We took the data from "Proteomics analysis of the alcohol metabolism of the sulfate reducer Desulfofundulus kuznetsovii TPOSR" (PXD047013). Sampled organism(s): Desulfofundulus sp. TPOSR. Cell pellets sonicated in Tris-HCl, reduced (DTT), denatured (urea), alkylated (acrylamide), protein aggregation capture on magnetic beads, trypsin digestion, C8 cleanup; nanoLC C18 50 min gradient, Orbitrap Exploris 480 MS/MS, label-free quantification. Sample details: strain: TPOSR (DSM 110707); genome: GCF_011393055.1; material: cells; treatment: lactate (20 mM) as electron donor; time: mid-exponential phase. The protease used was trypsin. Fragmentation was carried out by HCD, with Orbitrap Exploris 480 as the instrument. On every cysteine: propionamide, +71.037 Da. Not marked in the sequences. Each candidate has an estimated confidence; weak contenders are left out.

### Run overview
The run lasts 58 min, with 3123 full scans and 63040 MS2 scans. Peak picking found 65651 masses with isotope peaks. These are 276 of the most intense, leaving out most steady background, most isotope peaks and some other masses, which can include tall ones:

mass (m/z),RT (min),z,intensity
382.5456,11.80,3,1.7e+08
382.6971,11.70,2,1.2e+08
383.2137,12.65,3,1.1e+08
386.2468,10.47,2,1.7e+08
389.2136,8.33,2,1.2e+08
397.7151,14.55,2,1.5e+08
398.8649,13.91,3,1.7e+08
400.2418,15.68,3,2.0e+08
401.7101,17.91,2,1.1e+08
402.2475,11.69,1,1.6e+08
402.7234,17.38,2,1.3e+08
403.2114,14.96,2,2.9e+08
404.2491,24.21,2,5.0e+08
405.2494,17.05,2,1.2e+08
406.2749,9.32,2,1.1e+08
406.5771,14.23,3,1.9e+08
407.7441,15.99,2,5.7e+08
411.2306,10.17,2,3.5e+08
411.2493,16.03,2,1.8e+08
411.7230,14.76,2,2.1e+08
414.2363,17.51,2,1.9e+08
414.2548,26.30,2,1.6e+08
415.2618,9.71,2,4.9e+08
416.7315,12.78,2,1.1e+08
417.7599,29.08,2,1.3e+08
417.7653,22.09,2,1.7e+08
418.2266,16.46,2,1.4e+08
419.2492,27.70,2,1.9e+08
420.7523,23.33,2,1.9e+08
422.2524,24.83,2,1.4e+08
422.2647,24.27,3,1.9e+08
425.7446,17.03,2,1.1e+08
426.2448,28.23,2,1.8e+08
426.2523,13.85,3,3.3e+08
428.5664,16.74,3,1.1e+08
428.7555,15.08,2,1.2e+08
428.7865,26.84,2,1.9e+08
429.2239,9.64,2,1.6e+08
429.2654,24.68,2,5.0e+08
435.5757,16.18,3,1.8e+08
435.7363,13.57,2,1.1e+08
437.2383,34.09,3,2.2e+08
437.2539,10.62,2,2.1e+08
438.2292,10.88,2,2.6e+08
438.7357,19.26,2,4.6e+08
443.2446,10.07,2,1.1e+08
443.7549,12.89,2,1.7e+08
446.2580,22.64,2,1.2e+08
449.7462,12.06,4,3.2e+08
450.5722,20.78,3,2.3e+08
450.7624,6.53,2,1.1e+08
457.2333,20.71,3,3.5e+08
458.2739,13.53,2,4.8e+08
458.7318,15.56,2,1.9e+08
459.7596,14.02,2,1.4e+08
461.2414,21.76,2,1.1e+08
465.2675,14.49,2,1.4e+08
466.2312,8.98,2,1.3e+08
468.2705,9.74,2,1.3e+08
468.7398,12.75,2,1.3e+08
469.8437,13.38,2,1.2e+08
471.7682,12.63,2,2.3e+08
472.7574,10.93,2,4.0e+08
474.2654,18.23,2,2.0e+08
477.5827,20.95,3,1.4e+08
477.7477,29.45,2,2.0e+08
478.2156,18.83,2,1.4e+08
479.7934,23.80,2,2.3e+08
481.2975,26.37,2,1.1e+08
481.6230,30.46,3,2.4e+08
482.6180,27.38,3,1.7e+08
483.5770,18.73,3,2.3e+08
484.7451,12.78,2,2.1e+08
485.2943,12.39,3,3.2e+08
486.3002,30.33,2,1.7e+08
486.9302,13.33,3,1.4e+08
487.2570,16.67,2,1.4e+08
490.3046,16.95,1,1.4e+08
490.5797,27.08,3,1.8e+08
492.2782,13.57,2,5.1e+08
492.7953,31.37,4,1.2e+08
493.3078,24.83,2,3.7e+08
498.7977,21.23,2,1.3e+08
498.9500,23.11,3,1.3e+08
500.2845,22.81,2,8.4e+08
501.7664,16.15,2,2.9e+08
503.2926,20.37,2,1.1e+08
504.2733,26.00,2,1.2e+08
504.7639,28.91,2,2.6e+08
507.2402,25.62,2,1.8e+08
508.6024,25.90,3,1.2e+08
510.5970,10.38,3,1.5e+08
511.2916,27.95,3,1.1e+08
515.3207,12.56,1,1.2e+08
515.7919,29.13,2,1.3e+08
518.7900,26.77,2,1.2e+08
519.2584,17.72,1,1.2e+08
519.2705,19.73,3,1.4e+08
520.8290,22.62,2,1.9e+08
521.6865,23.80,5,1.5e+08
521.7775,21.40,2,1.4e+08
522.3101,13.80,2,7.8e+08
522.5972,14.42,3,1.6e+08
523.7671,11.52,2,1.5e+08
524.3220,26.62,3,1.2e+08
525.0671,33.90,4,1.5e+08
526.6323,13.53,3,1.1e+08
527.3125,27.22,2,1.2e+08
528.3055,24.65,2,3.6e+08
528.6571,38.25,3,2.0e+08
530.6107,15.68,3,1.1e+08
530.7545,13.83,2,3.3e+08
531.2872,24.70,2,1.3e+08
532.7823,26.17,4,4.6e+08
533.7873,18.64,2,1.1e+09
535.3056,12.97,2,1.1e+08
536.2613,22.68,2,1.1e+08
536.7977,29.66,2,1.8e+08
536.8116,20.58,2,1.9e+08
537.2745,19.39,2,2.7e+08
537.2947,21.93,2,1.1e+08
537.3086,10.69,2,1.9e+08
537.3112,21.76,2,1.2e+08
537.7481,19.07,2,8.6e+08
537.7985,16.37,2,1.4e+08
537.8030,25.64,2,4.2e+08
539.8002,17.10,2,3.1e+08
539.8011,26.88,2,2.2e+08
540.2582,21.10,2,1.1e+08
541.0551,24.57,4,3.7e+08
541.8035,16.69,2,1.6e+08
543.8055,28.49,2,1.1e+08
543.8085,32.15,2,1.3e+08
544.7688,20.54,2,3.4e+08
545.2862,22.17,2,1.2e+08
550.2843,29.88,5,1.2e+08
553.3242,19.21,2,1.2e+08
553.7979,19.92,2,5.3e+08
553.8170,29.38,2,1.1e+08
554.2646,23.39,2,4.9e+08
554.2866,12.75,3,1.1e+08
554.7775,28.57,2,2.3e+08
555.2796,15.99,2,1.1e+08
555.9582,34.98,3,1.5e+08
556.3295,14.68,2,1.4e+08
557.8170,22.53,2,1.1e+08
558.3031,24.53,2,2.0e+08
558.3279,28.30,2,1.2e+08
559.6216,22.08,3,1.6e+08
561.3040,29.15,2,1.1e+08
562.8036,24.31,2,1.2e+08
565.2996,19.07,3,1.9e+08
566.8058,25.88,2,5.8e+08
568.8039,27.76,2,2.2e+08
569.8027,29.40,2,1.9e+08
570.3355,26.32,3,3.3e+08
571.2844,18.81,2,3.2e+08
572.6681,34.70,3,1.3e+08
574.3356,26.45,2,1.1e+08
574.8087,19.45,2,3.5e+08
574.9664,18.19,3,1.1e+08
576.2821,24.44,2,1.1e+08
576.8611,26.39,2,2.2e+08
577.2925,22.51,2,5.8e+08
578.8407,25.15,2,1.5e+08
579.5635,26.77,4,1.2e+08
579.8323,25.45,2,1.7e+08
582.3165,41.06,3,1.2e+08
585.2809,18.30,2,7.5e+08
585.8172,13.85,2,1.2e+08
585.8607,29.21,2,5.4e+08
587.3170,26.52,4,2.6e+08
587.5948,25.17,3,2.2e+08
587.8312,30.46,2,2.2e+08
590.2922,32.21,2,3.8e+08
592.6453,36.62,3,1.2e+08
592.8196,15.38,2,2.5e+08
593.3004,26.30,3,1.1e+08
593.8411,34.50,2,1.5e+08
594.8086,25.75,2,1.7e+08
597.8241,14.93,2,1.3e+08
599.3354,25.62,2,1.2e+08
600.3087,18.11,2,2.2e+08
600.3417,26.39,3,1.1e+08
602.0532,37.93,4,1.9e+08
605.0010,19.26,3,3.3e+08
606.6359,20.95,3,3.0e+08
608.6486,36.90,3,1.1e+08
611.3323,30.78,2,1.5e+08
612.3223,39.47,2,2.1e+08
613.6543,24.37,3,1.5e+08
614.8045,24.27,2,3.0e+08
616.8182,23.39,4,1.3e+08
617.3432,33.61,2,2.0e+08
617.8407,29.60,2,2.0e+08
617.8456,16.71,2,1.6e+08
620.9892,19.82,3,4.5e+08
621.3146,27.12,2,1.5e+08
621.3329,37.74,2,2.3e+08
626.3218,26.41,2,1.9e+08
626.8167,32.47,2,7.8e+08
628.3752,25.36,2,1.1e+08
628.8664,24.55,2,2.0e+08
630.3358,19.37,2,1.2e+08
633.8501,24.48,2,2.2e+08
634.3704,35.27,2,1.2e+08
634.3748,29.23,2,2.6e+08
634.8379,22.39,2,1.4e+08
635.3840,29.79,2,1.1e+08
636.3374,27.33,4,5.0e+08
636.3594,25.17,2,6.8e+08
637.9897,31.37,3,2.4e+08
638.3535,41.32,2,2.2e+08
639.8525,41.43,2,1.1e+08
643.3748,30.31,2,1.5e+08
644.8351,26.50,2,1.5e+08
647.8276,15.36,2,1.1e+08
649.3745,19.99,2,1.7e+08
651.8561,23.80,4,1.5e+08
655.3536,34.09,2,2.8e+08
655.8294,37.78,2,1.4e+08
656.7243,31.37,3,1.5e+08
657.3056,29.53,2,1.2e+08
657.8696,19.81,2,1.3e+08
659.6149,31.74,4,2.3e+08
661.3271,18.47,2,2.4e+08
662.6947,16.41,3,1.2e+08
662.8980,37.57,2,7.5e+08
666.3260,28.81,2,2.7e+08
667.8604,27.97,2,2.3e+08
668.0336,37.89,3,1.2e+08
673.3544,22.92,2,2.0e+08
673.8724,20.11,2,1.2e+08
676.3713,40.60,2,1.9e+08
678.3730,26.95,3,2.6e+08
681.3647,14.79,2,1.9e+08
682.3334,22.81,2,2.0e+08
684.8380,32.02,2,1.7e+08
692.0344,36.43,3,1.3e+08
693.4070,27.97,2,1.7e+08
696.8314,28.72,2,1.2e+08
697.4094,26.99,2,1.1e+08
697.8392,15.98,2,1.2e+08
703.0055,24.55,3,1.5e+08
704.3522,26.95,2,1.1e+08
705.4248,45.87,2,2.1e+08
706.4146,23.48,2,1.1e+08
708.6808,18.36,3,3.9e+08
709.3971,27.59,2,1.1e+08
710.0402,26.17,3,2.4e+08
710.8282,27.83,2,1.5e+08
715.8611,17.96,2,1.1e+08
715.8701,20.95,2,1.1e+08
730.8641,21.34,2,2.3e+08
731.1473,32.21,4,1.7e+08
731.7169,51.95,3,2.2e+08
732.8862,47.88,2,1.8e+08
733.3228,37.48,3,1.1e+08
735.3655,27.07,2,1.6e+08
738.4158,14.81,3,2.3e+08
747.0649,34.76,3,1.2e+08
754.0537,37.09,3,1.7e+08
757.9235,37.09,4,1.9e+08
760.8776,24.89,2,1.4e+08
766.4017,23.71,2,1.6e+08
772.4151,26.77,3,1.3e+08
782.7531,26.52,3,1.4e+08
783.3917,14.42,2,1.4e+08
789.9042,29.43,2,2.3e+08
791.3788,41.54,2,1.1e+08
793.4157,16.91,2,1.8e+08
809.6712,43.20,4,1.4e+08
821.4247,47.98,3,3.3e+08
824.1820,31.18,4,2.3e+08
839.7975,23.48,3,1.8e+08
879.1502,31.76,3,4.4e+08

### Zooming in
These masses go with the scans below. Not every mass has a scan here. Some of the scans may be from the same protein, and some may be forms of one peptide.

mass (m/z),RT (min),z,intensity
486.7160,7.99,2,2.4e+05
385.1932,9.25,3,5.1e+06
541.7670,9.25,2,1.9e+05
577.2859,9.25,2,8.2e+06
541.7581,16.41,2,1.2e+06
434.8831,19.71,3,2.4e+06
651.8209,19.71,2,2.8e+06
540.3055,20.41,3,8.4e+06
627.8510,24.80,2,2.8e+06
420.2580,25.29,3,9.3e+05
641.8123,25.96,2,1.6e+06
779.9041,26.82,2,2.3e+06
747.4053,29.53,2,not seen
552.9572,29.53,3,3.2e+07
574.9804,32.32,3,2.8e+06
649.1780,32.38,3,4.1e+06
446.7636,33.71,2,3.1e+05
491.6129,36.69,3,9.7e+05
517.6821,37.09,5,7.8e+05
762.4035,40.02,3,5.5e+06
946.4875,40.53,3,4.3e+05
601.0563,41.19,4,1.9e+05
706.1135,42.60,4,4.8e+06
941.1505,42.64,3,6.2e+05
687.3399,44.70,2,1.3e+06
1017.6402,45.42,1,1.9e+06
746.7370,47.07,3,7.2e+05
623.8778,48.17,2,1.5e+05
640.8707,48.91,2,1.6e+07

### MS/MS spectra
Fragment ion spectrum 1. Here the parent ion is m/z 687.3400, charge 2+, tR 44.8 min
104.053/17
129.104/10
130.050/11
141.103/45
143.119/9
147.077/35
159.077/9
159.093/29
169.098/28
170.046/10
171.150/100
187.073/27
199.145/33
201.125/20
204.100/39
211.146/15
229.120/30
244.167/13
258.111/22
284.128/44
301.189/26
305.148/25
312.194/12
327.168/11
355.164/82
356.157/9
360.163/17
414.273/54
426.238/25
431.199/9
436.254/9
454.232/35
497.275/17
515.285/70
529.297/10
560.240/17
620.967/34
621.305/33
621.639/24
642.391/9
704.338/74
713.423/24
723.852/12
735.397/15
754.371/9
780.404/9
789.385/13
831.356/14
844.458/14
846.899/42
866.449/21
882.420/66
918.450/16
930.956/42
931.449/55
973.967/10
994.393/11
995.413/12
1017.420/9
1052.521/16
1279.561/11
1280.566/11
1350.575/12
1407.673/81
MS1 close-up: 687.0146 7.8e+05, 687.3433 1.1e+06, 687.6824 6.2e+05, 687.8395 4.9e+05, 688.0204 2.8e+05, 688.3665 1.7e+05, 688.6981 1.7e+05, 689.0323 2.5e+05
Peak identities: 104.053 is imm(M), 130.050 is y1-NH3, 147.077 is y1, 187.073 is y2-NH3, 201.125 is a2, 204.100 is y2, 229.120 is b2, 305.148 is y3, 360.163 is b3, 431.199 is b4, 497.275 is y5-H2O, 515.285 is y5, 560.240 is b5
Candidate: DLMAELGEPLTGQ - 99%
Protein: protein acetyllysine N-acetyltransferase (SAMN02745219_02950, A0A1M6KR03, Desulfofundulus thermosubterraneus)

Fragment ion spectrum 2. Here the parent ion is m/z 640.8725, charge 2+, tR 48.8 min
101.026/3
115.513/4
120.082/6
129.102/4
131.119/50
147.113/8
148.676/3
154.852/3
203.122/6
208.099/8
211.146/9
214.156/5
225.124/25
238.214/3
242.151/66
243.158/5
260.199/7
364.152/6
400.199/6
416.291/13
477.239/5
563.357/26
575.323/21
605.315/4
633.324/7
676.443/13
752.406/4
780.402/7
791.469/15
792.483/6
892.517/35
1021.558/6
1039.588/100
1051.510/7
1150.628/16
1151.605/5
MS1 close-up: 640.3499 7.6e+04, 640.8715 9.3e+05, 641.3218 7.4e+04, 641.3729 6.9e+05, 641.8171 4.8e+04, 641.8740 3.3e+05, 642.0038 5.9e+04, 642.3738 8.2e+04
Peak identities: 120.082 is imm(F), 129.102 is y1-H2O, 147.113 is y1, 214.156 is a2, 225.124 is b2-NH3, 242.151 is b2, 260.199 is y2, 364.152 is internal FTD, 416.291 is y4, 477.239 is internal FTDI, 563.357 is y5, 575.323 is y10-H2O²⁺, 676.443 is y6, 791.469 is y7, 892.517 is y8, 1039.588 is y9, 1150.628 is y10-NH3
Candidate: LQFTDIFGVLK - 99%
Protein: Glutamine synthetase (SAMN02745219_02635, A0A1M6JKN4, Desulfofundulus thermosubterraneus)

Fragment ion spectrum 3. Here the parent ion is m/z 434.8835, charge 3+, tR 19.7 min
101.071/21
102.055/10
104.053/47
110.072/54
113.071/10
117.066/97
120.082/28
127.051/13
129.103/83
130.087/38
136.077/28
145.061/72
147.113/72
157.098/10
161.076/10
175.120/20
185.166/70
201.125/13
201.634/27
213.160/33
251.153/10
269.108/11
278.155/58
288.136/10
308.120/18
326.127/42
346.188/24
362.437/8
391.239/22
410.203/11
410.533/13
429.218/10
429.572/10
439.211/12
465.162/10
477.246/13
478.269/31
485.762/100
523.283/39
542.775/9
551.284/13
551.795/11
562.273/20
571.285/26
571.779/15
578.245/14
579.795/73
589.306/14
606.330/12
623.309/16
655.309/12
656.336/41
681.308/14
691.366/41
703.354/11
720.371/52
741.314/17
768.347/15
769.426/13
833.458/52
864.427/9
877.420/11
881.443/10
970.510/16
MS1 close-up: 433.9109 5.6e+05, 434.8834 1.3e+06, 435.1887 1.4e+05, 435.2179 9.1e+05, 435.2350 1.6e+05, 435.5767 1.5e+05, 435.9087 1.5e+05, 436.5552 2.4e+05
Peak identities: 101.071 is imm(Q), 104.053 is imm(M), 110.072 is imm(H), 117.066 is a2, 127.051 is b2-H2O, 129.103 is y1-H2O, 130.087 is y1-NH3, 145.061 is b2, 147.113 is y1, 201.125 is internal SL, 251.153 is internal HL, 269.108 is internal MH, 278.155 is y2, 326.127 is internal GMH, 391.239 is y3, 439.211 is internal GMHL, 477.246 is y8-NH3²⁺, 478.269 is y4, 485.762 is y8²⁺, 542.775 is y9-NH3²⁺, 551.284 is y9²⁺, 571.285 is y10-NH3²⁺, 579.795 is y10²⁺, 589.306 is y5-NH3, 606.330 is y5, 623.309 is y11²⁺, 703.354 is y6-NH3, 720.371 is y6, 833.458 is y7, 970.510 is y8
Candidate: GSGMHLNQSLMK - 99%
Protein: Glutamine synthetase (SAMN02745219_02635, A0A1M6JKN4, Desulfofundulus thermosubterraneus)

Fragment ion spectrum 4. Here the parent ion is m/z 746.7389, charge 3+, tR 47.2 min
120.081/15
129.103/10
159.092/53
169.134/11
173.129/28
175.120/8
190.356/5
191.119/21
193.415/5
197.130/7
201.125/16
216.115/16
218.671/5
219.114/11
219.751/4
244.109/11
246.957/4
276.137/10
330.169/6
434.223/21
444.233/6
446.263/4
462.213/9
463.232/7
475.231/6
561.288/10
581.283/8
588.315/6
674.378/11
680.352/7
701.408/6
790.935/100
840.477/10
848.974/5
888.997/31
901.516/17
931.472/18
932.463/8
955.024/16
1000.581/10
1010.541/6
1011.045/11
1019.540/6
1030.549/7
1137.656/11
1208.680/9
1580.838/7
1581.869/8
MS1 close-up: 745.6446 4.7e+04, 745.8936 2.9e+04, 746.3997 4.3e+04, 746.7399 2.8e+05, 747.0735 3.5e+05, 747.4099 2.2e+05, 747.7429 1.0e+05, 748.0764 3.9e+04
Peak identities: 120.081 is imm(F), 159.092 is imm(W), 169.134 is internal PV-CO, 173.129 is internal SL-CO, 175.120 is y1, 191.119 is a2, 197.130 is internal PV, 201.125 is internal SL, 216.115 is internal GW-CO, 219.114 is b2, 244.109 is internal GW, 276.137 is b3, 434.223 is a4, 462.213 is b4, 475.231 is y4, 581.283 is internal PQFAH, 588.315 is y5, 680.352 is internal PQFAHV, 701.408 is y6, 790.935 is y14²⁺, 840.477 is y15²⁺, 888.997 is y16²⁺, 901.516 is y8, 1000.581 is y9, 1010.541 is y18²⁺, 1011.045 is y18²⁺+i, 1137.656 is y10, 1208.680 is y11, 1580.838 is y14
Candidate: AFGWPVPQFAHVSLILGQDR - 99%
Protein: Glutamate--tRNA ligase (gltX, A0A1M6G3F8, Desulfofundulus thermosubterraneus)

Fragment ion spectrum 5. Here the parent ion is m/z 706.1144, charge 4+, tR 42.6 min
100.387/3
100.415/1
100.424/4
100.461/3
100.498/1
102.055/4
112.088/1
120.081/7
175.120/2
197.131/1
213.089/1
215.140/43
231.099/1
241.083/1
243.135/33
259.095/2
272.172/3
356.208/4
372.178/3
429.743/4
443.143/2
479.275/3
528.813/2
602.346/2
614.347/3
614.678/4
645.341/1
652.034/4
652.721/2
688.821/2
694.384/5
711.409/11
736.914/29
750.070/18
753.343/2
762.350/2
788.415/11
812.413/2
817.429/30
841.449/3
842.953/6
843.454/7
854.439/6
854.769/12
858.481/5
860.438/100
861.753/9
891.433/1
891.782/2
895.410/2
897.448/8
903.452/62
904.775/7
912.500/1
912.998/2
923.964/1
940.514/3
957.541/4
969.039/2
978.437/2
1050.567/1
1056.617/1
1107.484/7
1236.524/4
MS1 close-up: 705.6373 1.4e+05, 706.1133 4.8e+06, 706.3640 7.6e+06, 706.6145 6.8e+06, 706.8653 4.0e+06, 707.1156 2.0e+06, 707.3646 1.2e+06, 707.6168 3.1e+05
Peak identities: 102.055 is imm(E), 112.088 is imm(R-NH3), 120.081 is imm(F), 175.120 is y1, 213.089 is internal PD, 215.140 is a2, 231.099 is internal EE-CO, 241.083 is internal EE-H2O, 243.135 is b2, 259.095 is internal EE, 272.172 is y2, 356.208 is y5²⁺, 372.178 is b3, 429.743 is y6²⁺, 479.275 is y7²⁺, 528.813 is y8²⁺, 602.346 is y9²⁺, 614.347 is y4, 652.034 is y16³⁺, 694.384 is y5-NH3, 711.409 is y5, 736.914 is y12²⁺, 750.070 is y18³⁺, 788.415 is y19³⁺, 817.429 is y20³⁺, 841.449 is y6-NH3, 842.953 is y14²⁺, 843.454 is y14²⁺+i, 858.481 is y6, 860.438 is y21³⁺, 903.452 is y22³⁺, 912.500 is y15-NH3²⁺, 912.998 is y15-NH3²⁺+i, 940.514 is y7-NH3, 957.541 is y7, 969.039 is y16-NH3²⁺, 1050.567 is y17-NH3²⁺, 1056.617 is y8
Candidate: IEESDMYLRPDPATFVVFPWRPR - 99%
Protein: Glutamine synthetase (SAMN02745219_02635, A0A1M6JKN4, Desulfofundulus thermosubterraneus)

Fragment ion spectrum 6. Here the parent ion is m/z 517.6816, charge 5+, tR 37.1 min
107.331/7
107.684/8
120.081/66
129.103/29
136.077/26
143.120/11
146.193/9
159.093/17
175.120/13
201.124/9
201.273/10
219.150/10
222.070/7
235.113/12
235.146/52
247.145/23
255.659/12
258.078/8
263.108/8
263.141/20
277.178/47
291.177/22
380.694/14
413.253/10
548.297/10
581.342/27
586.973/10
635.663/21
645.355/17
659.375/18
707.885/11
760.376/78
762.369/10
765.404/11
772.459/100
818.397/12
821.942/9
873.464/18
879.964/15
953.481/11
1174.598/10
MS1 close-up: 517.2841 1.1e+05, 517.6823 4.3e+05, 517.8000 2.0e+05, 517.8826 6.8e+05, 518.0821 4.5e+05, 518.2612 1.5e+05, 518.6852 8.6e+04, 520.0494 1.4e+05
Peak identities: 120.081 is imm(F), 136.077 is imm(Y), 143.120 is a2, 159.093 is imm(W), 175.120 is y1, 247.145 is b5-NH3²⁺, 255.659 is b5²⁺, 291.177 is b6²⁺, 380.694 is y6²⁺, 413.253 is b4, 548.297 is y13³⁺, 581.342 is b6, 635.663 is y15³⁺, 645.355 is y5, 707.885 is y11²⁺, 760.376 is y6, 765.404 is y12²⁺, 821.942 is y13²⁺, 873.464 is y7
Candidate: VAKNPAVFDLDKLNWLN(+0.98)GHYIR - 98%
Protein: Glutamate--tRNA ligase (gltX, A0A1M6G3F8, Desulfofundulus thermosubterraneus)

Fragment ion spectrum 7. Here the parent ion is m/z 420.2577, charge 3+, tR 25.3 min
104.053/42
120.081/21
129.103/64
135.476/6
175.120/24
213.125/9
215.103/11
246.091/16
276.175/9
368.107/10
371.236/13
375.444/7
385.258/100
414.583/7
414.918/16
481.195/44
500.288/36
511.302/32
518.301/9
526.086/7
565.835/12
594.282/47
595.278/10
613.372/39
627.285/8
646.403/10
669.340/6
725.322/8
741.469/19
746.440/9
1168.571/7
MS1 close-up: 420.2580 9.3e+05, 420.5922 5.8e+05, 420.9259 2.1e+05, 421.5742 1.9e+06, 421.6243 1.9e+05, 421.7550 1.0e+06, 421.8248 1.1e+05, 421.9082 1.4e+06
Peak identities: 120.081 is imm(F), 175.120 is y1, 276.175 is internal FK, 371.236 is b3, 385.258 is y3, 414.583 is precursor-NH3³⁺, 500.288 is y4, 518.301 is b4, 565.835 is y9²⁺, 613.372 is y5, 646.403 is b5, 741.469 is y6
Candidate: KELFKIDPLR - 99%
Protein: DUF4160 domain-containing protein (GFC01_06260, A0A6N7IPE3, Desulfofundulus thermobenzoicus)

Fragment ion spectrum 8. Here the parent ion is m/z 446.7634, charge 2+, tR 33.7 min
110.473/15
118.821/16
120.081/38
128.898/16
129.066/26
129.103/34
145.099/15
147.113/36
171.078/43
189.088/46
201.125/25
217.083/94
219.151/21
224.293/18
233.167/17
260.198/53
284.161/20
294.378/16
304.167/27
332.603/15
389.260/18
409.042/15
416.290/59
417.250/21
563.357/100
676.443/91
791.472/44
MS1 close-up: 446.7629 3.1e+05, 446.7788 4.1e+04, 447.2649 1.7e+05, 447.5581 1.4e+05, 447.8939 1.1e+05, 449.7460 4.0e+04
Compared with scan 2, the neutral mass is about 388.22 Da lighter. The peaks in common include that scan's y1, y2, y4, y5, y6 and y7.
Peak identities: 120.081 is imm(F), 129.103 is y1-H2O, 147.113 is y1, 189.088 is a2, 217.083 is b2, 260.198 is y2, 304.167 is internal FGV, 416.290 is y4, 417.250 is internal IFGV, 563.357 is y5, 676.443 is y6, 791.472 is y7
Candidate: TDIFGVLK - 99%
Protein: Glutamine synthetase (SAMN02745219_02635, A0A1M6JKN4, Desulfofundulus thermosubterraneus)

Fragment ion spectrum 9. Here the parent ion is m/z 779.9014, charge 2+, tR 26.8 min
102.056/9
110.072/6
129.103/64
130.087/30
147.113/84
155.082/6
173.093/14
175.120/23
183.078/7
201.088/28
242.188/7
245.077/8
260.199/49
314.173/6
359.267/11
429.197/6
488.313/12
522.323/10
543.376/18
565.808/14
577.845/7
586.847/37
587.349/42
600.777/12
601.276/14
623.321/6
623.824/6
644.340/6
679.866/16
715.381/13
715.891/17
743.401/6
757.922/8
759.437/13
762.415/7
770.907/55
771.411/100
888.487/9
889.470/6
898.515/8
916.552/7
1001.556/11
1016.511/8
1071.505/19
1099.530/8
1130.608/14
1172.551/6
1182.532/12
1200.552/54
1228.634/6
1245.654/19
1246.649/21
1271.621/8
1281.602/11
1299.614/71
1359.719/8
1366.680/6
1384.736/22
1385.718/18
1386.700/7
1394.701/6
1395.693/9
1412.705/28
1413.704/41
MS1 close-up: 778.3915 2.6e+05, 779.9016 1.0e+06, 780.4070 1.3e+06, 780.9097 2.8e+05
Peak identities: 102.056 is a1, 129.103 is y1-H2O, 130.087 is y1-NH3, 147.113 is y1, 173.093 is a2, 183.078 is b2-H2O, 201.088 is b2, 242.188 is y2-H2O, 245.077 is internal DE, 260.199 is y2, 314.173 is b3, 359.267 is y3, 429.197 is b4, 488.313 is y4, 565.808 is y9²⁺, 600.777 is b10²⁺, 601.276 is b10²⁺+i, 623.321 is y10²⁺, 623.824 is y10²⁺+i, 679.866 is y11²⁺, 715.381 is y12²⁺, 759.437 is y6, 770.907 is precursor-H2O²⁺, 771.411 is precursor-H2O²⁺+i, 888.487 is y7, 1001.556 is y8, 1071.505 is b9, 1130.608 is y9, 1172.551 is a10, 1182.532 is b10-H2O, 1200.552 is b10, 1228.634 is y10-NH3, 1245.654 is y10, 1246.649 is y10+i, 1271.621 is a11, 1281.602 is b11-H2O, 1299.614 is b11, 1394.701 is b12-H2O, 1395.693 is b12-NH3, 1412.705 is b12, 1413.704 is b12+i
Candidate: EALDELERDEVIK - 90%
Protein: Glutamine synthetase (SAMN02745219_02635, A0A1M6JKN4, Desulfofundulus thermosubterraneus)

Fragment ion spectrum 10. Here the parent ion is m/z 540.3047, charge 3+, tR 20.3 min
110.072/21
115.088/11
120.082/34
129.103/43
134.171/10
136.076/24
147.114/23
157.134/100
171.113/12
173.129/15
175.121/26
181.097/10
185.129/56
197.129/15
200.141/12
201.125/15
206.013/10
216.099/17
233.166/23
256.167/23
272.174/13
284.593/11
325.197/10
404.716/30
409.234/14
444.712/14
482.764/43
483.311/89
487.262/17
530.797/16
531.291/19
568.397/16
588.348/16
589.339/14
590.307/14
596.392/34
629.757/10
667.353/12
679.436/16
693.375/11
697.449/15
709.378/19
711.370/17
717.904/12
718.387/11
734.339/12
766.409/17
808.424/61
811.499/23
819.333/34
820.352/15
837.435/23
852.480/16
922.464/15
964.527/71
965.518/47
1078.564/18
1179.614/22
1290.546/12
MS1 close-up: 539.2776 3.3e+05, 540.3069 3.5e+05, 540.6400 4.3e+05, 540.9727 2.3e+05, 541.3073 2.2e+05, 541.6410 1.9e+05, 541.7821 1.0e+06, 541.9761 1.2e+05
Peak identities: 136.076 is imm(Y), 157.134 is a2, 175.121 is y1, 185.129 is b2, 256.167 is b3, 482.764 is y8²⁺, 590.307 is y10²⁺, 667.353 is y5, 709.378 is y13-NH3²⁺, 964.527 is y8, 1078.564 is y9, 1179.614 is y10
Candidate: AIAAITNPTVNSYKR - 99%
Protein: Glutamine synthetase (SAMN02745219_02635, A0A1M6JKN4, Desulfofundulus thermosubterraneus)

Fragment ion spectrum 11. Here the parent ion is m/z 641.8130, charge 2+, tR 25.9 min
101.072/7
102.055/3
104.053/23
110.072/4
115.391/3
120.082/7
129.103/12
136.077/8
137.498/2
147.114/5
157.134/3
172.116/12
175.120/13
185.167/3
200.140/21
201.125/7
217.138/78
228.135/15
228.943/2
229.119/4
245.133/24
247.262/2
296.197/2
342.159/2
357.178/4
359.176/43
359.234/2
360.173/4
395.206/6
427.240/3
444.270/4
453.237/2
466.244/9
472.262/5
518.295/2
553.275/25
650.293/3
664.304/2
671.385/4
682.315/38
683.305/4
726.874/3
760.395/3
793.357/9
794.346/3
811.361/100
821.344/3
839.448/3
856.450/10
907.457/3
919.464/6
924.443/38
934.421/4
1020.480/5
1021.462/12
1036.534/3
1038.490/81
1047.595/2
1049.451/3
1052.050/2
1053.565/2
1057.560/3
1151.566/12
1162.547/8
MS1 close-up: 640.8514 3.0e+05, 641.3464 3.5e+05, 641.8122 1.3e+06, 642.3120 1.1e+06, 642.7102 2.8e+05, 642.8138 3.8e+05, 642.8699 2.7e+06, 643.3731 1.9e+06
Peak identities: 102.055 is imm(E), 104.053 is imm(M), 136.077 is imm(Y), 175.120 is y1, 200.140 is internal LN-CO, 217.138 is a2, 228.135 is internal LN, 245.133 is b2, 357.178 is internal NIE, 359.176 is b3, 395.206 is y3, 466.244 is y4, 472.262 is b4, 553.275 is y5, 664.304 is y6-H2O, 682.315 is y6, 793.357 is y7-H2O, 811.361 is y7, 924.443 is y8, 1020.480 is y9-H2O, 1021.462 is y9-NH3, 1038.490 is y9, 1151.566 is y10
Candidate: MLNIEESAGYR - 99%
Protein: DUF4351 domain-containing protein (SAMN02745219_02153, A0A1M6HZT2, Desulfofundulus thermosubterraneus)

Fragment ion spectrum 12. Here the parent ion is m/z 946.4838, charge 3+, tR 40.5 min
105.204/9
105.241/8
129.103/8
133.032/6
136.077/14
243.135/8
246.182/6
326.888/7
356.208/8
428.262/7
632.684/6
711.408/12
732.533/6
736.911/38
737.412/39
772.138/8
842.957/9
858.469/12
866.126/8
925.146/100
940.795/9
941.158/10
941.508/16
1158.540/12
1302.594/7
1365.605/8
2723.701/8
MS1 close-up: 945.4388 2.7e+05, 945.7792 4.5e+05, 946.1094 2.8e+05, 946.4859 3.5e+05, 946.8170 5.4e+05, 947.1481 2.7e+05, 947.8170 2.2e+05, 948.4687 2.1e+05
Compared with scan 5, this peptide measures about 16.00 Da heavier. Recurring here: scan 5's b2, y5, y5²⁺, y6, y12²⁺ and y14²⁺.
Peak identities: 136.077 is imm(Y), 243.135 is b2, 356.208 is y5²⁺, 711.408 is y5, 736.911 is y12²⁺, 737.412 is y12²⁺+i, 842.957 is y14²⁺, 858.469 is y6, 925.146 is precursor-CH4SO³⁺, 940.795 is precursor-NH3³⁺, 1365.605 is b11
Candidate: IEESDM(+15.99)YLRPDPATFVVFPWRPR - 60%
Protein: Glutamine synthetase (SAMN02745219_02635, A0A1M6JKN4, Desulfofundulus thermosubterraneus), if the peptide is right

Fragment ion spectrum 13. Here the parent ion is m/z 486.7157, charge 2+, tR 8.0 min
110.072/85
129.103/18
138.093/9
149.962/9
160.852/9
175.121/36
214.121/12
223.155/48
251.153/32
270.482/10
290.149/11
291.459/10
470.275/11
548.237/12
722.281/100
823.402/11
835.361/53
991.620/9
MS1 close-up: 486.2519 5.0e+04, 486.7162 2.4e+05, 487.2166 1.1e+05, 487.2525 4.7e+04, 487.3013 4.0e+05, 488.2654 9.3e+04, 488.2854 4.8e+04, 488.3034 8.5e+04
Peak identities: 110.072 is imm(H), 175.121 is y1, 223.155 is a2, 251.153 is b2, 290.149 is y2, 548.237 is y4, 722.281 is y5, 835.361 is y6
Candidate: HLCEEDR - 99%
Protein: Glutamate--tRNA ligase (gltX, A0A1M6G3F8, Desulfofundulus thermosubterraneus)

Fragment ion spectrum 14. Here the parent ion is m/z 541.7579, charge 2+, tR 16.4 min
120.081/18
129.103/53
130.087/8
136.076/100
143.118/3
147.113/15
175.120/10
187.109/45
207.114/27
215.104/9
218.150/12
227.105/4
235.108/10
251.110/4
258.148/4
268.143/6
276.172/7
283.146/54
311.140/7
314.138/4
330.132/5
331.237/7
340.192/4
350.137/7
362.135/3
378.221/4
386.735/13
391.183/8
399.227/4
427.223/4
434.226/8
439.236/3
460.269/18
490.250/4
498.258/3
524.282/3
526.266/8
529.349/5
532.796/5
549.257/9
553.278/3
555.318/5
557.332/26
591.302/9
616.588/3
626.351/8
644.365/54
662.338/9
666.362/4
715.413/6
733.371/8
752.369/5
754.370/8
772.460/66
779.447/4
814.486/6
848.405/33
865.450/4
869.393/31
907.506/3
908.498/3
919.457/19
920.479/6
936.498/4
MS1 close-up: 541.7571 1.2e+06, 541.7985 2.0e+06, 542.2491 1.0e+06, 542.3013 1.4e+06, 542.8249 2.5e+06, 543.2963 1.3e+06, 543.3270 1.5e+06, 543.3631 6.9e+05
Peak identities: 129.103 is y1-H2O, 130.087 is y1-NH3, 136.076 is imm(Y), 147.113 is y1, 207.114 is a2, 235.108 is b2, 350.137 is b3, 434.226 is y4, 549.257 is y5, 662.338 is y6, 733.371 is y7, 848.405 is y8
Candidate: YADALDTADK - 99%
Protein: Glutamine synthetase (SAMN02745219_02635, A0A1M6JKN4, Desulfofundulus thermosubterraneus)
Likely co-fragmented peptide: YFKSPEIAK/2 at m/z 541.80, with 218.150 is y2, 311.140 is b2, 331.237 is y3, 439.236 is b3, 526.266 is b4, 557.332 is y5, 644.365 is y6, 752.369 is b6, 772.460 is y7, 865.450 is b7

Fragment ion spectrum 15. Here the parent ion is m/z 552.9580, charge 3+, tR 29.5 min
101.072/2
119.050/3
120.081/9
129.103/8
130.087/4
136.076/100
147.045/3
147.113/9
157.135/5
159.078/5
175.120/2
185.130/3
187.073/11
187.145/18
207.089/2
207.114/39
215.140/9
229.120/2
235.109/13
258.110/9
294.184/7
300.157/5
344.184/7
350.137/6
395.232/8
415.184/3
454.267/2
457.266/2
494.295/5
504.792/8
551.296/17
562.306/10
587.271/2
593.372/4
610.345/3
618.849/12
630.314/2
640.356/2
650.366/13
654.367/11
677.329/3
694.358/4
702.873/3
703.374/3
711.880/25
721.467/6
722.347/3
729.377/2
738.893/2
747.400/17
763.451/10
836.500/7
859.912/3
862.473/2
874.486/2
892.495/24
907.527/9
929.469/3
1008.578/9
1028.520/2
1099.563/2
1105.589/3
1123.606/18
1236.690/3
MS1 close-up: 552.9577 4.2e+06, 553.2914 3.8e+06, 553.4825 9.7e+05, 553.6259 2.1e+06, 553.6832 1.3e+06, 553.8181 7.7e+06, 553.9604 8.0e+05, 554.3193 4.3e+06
Compared with scan 14, the neutral mass is about 574.35 Da heavier. Recurring here: that scan's b2, b3 and y1. Shifted by that mass: that scan's y4 to 1008.578 (y9 here), y5 to 1123.606 (y10 here), y6 to 1236.690 (y11 here).
Peak identities: 120.081 is imm(F), 129.103 is y1-H2O, 130.087 is y1-NH3, 136.076 is imm(Y), 147.113 is y1, 157.135 is internal AL-CO, 159.078 is internal AD-CO, 185.130 is internal AL, 187.073 is internal AD, 207.114 is a2, 229.120 is internal LD, 235.109 is b2, 258.110 is internal ADA, 294.184 is y2, 300.157 is internal DAL, 350.137 is b3, 395.232 is y3, 415.184 is internal DALD, 454.267 is y8²⁺, 494.295 is y4, 504.792 is y9²⁺, 562.306 is y10²⁺, 593.372 is y5, 618.849 is y11²⁺, 654.367 is y12²⁺, 702.873 is y13-H2O²⁺, 703.374 is y13-NH3²⁺, 711.880 is y13²⁺, 721.467 is y6, 738.893 is y14-NH3²⁺, 747.400 is y14²⁺, 836.500 is y7, 907.527 is y8, 1008.578 is y9, 1105.589 is y10-H2O, 1123.606 is y10, 1236.690 is y11
Candidate: YADALDTADKVVTFK - 99%
Protein: Glutamine synthetase (SAMN02745219_02635, A0A1M6JKN4, Desulfofundulus thermosubterraneus)
Likely co-fragmented peptide: TLELVGVGYR/2 at m/z 553.82, with 175.120 is y1, 215.140 is b2, 344.184 is b3, 457.266 is b4, 551.296 is y5, 650.366 is y6, 763.451 is y7, 892.495 is y8

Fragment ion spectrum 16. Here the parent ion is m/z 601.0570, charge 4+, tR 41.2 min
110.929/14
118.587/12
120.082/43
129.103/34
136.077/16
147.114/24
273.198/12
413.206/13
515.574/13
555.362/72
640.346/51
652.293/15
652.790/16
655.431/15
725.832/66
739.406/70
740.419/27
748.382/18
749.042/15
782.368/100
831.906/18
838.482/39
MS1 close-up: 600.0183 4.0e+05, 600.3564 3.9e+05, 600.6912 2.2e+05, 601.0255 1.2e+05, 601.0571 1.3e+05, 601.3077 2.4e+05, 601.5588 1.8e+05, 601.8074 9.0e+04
Peak identities: 120.082 is imm(F), 129.103 is y1-H2O, 147.114 is y1, 640.346 is b6, 652.293 is y10²⁺, 652.790 is y10²⁺+i, 725.832 is y11²⁺, 739.406 is b7, 748.382 is y18³⁺, 782.368 is y12²⁺, 831.906 is y13²⁺, 838.482 is b8
Candidate: GTLRPDVVLFEDRMSEDFFK - 90%
Protein: protein acetyllysine N-acetyltransferase (SAMN02745219_02950, A0A1M6KR03, Desulfofundulus thermosubterraneus)

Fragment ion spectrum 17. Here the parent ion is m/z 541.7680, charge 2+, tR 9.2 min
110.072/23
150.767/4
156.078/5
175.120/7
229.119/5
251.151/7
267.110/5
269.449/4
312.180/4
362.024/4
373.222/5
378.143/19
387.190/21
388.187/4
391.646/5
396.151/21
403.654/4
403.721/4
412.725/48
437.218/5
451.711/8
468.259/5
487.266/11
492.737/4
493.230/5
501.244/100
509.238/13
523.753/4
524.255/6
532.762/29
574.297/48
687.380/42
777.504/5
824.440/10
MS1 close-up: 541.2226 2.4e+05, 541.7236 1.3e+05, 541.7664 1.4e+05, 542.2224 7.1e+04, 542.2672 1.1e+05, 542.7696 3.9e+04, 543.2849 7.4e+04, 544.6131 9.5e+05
Peak identities: 110.072 is imm(H), 175.120 is y1, 251.151 is internal HL, 267.110 is internal EH, 373.222 is y3, 378.143 is b3-H2O, 396.151 is b3, 403.721 is y7-H2O²⁺, 412.725 is y7²⁺, 487.266 is y4, 509.238 is b4, 532.762 is precursor-H2O²⁺, 574.297 is y5, 687.380 is y6, 824.440 is y7
Candidate: EEHLSNTPR - 99%
Protein: Glutamate--tRNA ligase (gltX, A0A1M6G3F8, Desulfofundulus thermosubterraneus)

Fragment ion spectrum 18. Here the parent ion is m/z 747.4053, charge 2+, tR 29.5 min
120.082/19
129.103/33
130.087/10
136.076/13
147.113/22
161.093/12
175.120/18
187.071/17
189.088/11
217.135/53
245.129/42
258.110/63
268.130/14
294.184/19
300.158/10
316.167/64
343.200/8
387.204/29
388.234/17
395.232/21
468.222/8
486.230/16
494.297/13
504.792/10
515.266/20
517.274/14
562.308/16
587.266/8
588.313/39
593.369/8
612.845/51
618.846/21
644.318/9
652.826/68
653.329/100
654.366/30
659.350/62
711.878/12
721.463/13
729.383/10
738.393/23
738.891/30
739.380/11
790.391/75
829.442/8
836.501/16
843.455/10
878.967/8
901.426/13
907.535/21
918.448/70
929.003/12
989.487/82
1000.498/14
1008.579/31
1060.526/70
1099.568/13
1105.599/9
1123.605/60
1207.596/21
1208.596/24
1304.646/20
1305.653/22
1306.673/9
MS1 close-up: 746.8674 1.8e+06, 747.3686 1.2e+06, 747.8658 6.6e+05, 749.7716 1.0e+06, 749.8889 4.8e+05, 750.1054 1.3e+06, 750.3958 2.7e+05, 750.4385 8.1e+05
Against scan 15, this peptide measures about 163.06 Da lighter. Recurring here: scan 15's y8, y9, y9²⁺, y10, y10²⁺, y11²⁺, y12²⁺ and y13²⁺.
Peak identities: 120.082 is imm(F), 129.103 is y1-H2O, 130.087 is y1-NH3, 147.113 is y1, 187.071 is b2, 258.110 is b3, 294.184 is y2, 300.158 is internal DAL, 343.200 is internal DKV, 395.232 is y3, 494.297 is y4, 504.792 is y9²⁺, 562.308 is y10²⁺, 587.266 is b6, 593.369 is y5, 618.846 is y11²⁺, 654.366 is y12²⁺, 711.878 is y13²⁺, 721.463 is y6, 738.393 is precursor-H2O²⁺, 738.891 is precursor-NH3²⁺, 836.501 is y7, 901.426 is b9, 907.535 is y8, 1000.498 is b10, 1008.579 is y9, 1099.568 is b11, 1105.599 is y10-H2O, 1123.605 is y10
Candidate: ADALDTADKVVTFK - 90%
Protein: Glutamine synthetase (SAMN02745219_02635, A0A1M6JKN4, Desulfofundulus thermosubterraneus)

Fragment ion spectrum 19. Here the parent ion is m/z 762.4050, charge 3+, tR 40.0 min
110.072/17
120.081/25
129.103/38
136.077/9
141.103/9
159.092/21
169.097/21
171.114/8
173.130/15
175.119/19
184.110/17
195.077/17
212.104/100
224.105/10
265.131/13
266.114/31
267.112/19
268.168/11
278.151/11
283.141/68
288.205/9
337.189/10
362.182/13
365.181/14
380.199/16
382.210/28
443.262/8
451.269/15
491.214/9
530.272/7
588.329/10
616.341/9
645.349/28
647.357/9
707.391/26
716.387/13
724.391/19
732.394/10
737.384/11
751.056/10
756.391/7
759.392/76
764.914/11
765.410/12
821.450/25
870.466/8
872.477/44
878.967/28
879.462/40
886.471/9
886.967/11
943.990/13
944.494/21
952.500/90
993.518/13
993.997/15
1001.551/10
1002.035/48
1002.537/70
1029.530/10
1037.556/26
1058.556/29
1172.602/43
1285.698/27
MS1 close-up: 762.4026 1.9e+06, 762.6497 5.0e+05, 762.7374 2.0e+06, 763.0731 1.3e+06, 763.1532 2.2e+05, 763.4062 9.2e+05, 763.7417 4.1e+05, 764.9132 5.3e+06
Peak identities: 110.072 is imm(H), 120.081 is imm(F), 136.077 is imm(Y), 141.103 is internal PA-CO, 159.092 is imm(W), 169.097 is internal PA, 171.114 is internal AV, 175.119 is y1, 184.110 is a2, 195.077 is b2-NH3, 212.104 is b2, 265.131 is b3-H2O, 266.114 is b3-NH3, 268.168 is internal PAV, 283.141 is b3, 288.205 is y2, 365.181 is b4-NH3, 380.199 is y6²⁺, 382.210 is b4, 451.269 is y3, 491.214 is internal FDLD, 588.329 is y4, 645.349 is y5, 707.391 is y11²⁺, 724.391 is y18³⁺, 756.391 is precursor-H2O³⁺, 759.392 is y6, 764.914 is y12²⁺, 765.410 is y12²⁺+i, 821.450 is y13²⁺, 872.477 is y7, 878.967 is y14²⁺, 879.462 is y14²⁺+i, 943.990 is y15-NH3²⁺, 944.494 is y15-NH3²⁺+i, 952.500 is y15²⁺, 993.518 is y16-NH3²⁺, 1002.035 is y16²⁺, 1002.537 is y16²⁺+i, 1037.556 is y17²⁺, 1058.556 is y8, 1172.602 is y9, 1285.698 is y10
Candidate: NPAVFDLDKLNWLNGHYIR - 99%
Protein: Glutamate--tRNA ligase (gltX, A0A1M6G3F8, Desulfofundulus thermosubterraneus)

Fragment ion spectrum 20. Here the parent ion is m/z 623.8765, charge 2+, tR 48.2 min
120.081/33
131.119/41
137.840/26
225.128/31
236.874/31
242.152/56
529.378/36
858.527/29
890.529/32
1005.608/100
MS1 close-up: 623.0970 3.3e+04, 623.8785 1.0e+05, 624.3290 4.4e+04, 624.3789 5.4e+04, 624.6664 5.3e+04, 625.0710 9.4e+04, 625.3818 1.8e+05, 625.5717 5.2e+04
Peak identities: 120.081 is imm(F), 225.128 is b2-NH3, 242.152 is b2, 529.378 is y5, 858.527 is y8, 1005.608 is y9
Candidate: LQFTDILGVLK - 90%
Protein: a variant or close relative of Glutamine synthetase (SAMN02745219_02635, A0A1M6JKN4, Desulfofundulus thermosubterraneus)

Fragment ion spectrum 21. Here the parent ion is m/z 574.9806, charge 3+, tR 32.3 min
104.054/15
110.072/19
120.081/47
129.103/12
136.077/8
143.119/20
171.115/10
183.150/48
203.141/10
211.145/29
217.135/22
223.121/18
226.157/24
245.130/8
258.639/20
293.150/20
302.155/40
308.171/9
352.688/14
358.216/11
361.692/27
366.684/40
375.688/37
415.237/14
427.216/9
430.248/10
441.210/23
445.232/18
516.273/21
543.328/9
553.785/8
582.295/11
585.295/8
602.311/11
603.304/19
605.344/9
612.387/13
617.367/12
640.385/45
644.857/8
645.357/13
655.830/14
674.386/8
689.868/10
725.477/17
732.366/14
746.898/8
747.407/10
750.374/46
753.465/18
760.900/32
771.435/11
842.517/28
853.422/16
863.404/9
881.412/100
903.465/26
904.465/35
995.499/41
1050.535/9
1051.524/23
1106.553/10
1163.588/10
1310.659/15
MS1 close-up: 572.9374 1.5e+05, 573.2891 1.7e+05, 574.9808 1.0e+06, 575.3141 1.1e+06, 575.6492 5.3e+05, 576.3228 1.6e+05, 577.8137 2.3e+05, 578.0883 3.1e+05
Peak identities: 104.054 is imm(M), 110.072 is imm(H), 120.081 is imm(F), 143.119 is internal GL-CO, 171.115 is internal GL, 183.150 is internal PI-CO, 203.141 is y2, 211.145 is internal PI, 223.121 is b4²⁺, 226.157 is internal PK, 258.639 is b5²⁺, 293.150 is b6-H2O²⁺, 302.155 is b6²⁺, 308.171 is b3, 358.216 is internal PIF, 366.684 is b7-H2O²⁺, 375.688 is b7²⁺, 415.237 is internal PIFG, 441.210 is b8²⁺, 445.232 is b4, 516.273 is b5, 553.785 is b10²⁺, 585.295 is b6-H2O, 602.311 is b11²⁺, 603.304 is b6, 617.367 is y6, 640.385 is internal PKPIFG, 732.366 is b7-H2O, 750.374 is b7, 760.900 is b14²⁺, 842.517 is y8, 853.422 is a8, 863.404 is b8-H2O, 881.412 is b8, 1106.553 is b10
Candidate: HGLHASFMPKPIFGIA - 99%
Protein: Glutamine synthetase (SAMN02745219_02635, A0A1M6JKN4, Desulfofundulus thermosubterraneus)

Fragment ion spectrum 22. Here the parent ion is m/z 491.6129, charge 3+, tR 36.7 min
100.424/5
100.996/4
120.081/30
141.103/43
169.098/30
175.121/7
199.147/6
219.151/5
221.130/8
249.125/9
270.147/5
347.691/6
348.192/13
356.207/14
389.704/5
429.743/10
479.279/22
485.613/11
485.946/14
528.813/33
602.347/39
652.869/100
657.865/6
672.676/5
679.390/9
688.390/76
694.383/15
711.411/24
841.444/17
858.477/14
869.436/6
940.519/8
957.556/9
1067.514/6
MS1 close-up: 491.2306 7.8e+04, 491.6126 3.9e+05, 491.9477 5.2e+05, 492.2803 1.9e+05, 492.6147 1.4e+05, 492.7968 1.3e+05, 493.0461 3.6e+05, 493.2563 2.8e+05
Relative to scan 5, this peptide measures about 1348.61 Da lighter. Shared peaks include that scan's y5, y5²⁺, y6, y6²⁺, y7, y7²⁺, y8²⁺ and y9²⁺.
Peak identities: 120.081 is imm(F), 141.103 is a2, 169.098 is b2, 175.121 is y1, 199.147 is internal VV, 221.130 is internal TF-CO, 249.125 is internal TF, 270.147 is b3, 347.691 is y5-NH3²⁺, 348.192 is internal TFV, 356.207 is y5²⁺, 429.743 is y6²⁺, 479.279 is y7²⁺, 485.613 is precursor-H2O³⁺, 485.946 is precursor-H2O³⁺+i, 528.813 is y8²⁺, 602.347 is y9²⁺, 652.869 is y10²⁺, 679.390 is y11-H2O²⁺, 688.390 is y11²⁺, 694.383 is y5-NH3, 711.411 is y5, 841.444 is y6-NH3, 858.477 is y6, 940.519 is y7-NH3, 957.556 is y7
Candidate: PATFVVFPWRPR - 99%
Protein: Glutamine synthetase (SAMN02745219_02635, A0A1M6JKN4, Desulfofundulus thermosubterraneus)

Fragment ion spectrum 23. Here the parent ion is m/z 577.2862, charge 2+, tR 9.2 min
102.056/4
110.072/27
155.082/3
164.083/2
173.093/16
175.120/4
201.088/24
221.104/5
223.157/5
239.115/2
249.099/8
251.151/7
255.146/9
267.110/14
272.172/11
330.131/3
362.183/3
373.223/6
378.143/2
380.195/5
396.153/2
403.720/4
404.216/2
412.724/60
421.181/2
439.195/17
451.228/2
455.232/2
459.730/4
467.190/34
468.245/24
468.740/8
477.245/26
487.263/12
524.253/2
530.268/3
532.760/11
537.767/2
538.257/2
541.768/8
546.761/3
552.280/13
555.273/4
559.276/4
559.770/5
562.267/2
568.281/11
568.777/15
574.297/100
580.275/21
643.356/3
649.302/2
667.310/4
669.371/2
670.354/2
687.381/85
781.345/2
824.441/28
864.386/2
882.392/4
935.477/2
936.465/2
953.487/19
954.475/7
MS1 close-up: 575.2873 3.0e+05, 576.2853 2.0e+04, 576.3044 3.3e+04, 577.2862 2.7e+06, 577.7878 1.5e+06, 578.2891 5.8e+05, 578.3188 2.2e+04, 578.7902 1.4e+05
Compared with scan 17, this peptide measures about 71.04 Da heavier. The two peak together, so the shorter may have broken off the longer in the ion source. Shared peaks include that scan's y1, y3, y4, y5, y6, y7 and y7²⁺. Moved by the same mass: scan 17's b3 to 467.190 (b4 here), b4 to 580.275 (b5 here).
Peak identities: 102.056 is imm(E), 110.072 is imm(H), 173.093 is a2, 175.120 is y1, 201.088 is b2, 223.157 is internal HL-CO, 239.115 is internal EH-CO, 249.099 is internal EH-H2O, 251.151 is internal HL, 255.146 is y2-NH3, 267.110 is internal EH, 272.172 is y2, 330.131 is b3, 362.183 is internal EHL-H2O, 373.223 is y3, 378.143 is internal EEH-H2O, 380.195 is internal EHL, 396.153 is internal EEH, 403.720 is y7-H2O²⁺, 412.724 is y7²⁺, 439.195 is a4, 467.190 is b4, 468.245 is y8-H2O²⁺, 477.245 is y8²⁺, 487.263 is y4, 532.760 is y9-H2O²⁺, 541.768 is y9²⁺, 552.280 is a5, 562.267 is b5-H2O, 568.281 is precursor-H2O²⁺, 568.777 is precursor-NH3²⁺, 574.297 is y5, 580.275 is b5, 649.302 is b6-H2O, 667.310 is b6, 669.371 is y6-H2O, 670.354 is y6-NH3, 687.381 is y6, 781.345 is b7, 824.441 is y7, 864.386 is b8-H2O, 882.392 is b8, 935.477 is y8-H2O, 936.465 is y8-NH3, 953.487 is y8
Candidate: AEEHLSNTPR - 99%
Protein: Glutamate--tRNA ligase (gltX, A0A1M6G3F8, Desulfofundulus thermosubterraneus)

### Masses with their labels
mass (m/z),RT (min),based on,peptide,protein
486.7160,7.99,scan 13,HLCEEDR,gltX
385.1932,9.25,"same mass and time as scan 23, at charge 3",AEEHLSNTPR,gltX
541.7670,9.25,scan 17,EEHLSNTPR,gltX
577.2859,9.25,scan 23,AEEHLSNTPR,gltX
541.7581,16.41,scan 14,YADALDTADK,Glutamine synthetase (A0A1M6JKN4)
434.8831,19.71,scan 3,GSGMHLNQSLMK,Glutamine synthetase (A0A1M6JKN4)
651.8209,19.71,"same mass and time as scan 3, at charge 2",GSGMHLNQSLMK,Glutamine synthetase (A0A1M6JKN4)
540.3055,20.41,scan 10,AIAAITNPTVNSYKR,Glutamine synthetase (A0A1M6JKN4)
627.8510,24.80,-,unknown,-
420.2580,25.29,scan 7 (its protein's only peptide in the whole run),KELFKIDPLR,DUF4160 domain-containing protein (A0A6N7IPE3) (rests on one peptide)
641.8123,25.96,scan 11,MLNIEESAGYR,DUF4351 domain-containing protein (A0A1M6HZT2)
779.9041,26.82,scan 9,EALDELERDEVIK,Glutamine synthetase (A0A1M6JKN4)
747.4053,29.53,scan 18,ADALDTADKVVTFK,Glutamine synthetase (A0A1M6JKN4)
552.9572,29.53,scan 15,YADALDTADKVVTFK,Glutamine synthetase (A0A1M6JKN4)
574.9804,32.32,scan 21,HGLHASFMPKPIFGIA,Glutamine synthetase (A0A1M6JKN4)
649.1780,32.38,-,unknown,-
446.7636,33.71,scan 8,TDIFGVLK,Glutamine synthetase (A0A1M6JKN4)
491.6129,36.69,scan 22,PATFVVFPWRPR,Glutamine synthetase (A0A1M6JKN4)
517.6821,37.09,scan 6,VAKNPAVFDLDKLNWLN(+0.98)GHYIR,gltX
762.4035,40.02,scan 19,NPAVFDLDKLNWLNGHYIR,gltX
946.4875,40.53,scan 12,IEESDM(+15.99)YLRPDPATFVVFPWRPR (uncertain),"Glutamine synthetase (A0A1M6JKN4), if the peptide is right"
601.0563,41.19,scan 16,GTLRPDVVLFEDRMSEDFFK,protein acetyllysine N-acetyltransferase (A0A1M6KR03)
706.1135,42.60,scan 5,IEESDMYLRPDPATFVVFPWRPR,Glutamine synthetase (A0A1M6JKN4)
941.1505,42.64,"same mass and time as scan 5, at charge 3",IEESDMYLRPDPATFVVFPWRPR,Glutamine synthetase (A0A1M6JKN4)
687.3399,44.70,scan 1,DLMAELGEPLTGQ,protein acetyllysine N-acetyltransferase (A0A1M6KR03)
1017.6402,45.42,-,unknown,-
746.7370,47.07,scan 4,AFGWPVPQFAHVSLILGQDR,gltX
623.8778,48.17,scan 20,LQFTDILGVLK,a variant or close relative of Glutamine synthetase (A0A1M6JKN4)
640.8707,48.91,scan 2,LQFTDIFGVLK,Glutamine synthetase (A0A1M6JKN4)

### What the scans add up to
- Scans 1 and 16: 2 peptides of protein acetyllysine N-acetyltransferase (SAMN02745219_02950, A0A1M6KR03, Desulfofundulus thermosubterraneus). These scans cover residues 117-136 and 197-209 of its 209 residues.
- Scans 2, 3, 5, 8, 9, 10, 14, 15, 18, 20, 21 and 22: 12 peptides of Glutamine synthetase (SAMN02745219_02635, A0A1M6JKN4, Desulfofundulus thermosubterraneus) or of its close relatives. Scan 12 may belong here too.
- Scans 4, 6, 13, 17, 19 and 23: 6 peptides of Glutamate--tRNA ligase (gltX, A0A1M6G3F8, Desulfofundulus thermosubterraneus). These scans cover residues 136-142, 214-223, 230-249 and 306-327 of its 482 residues.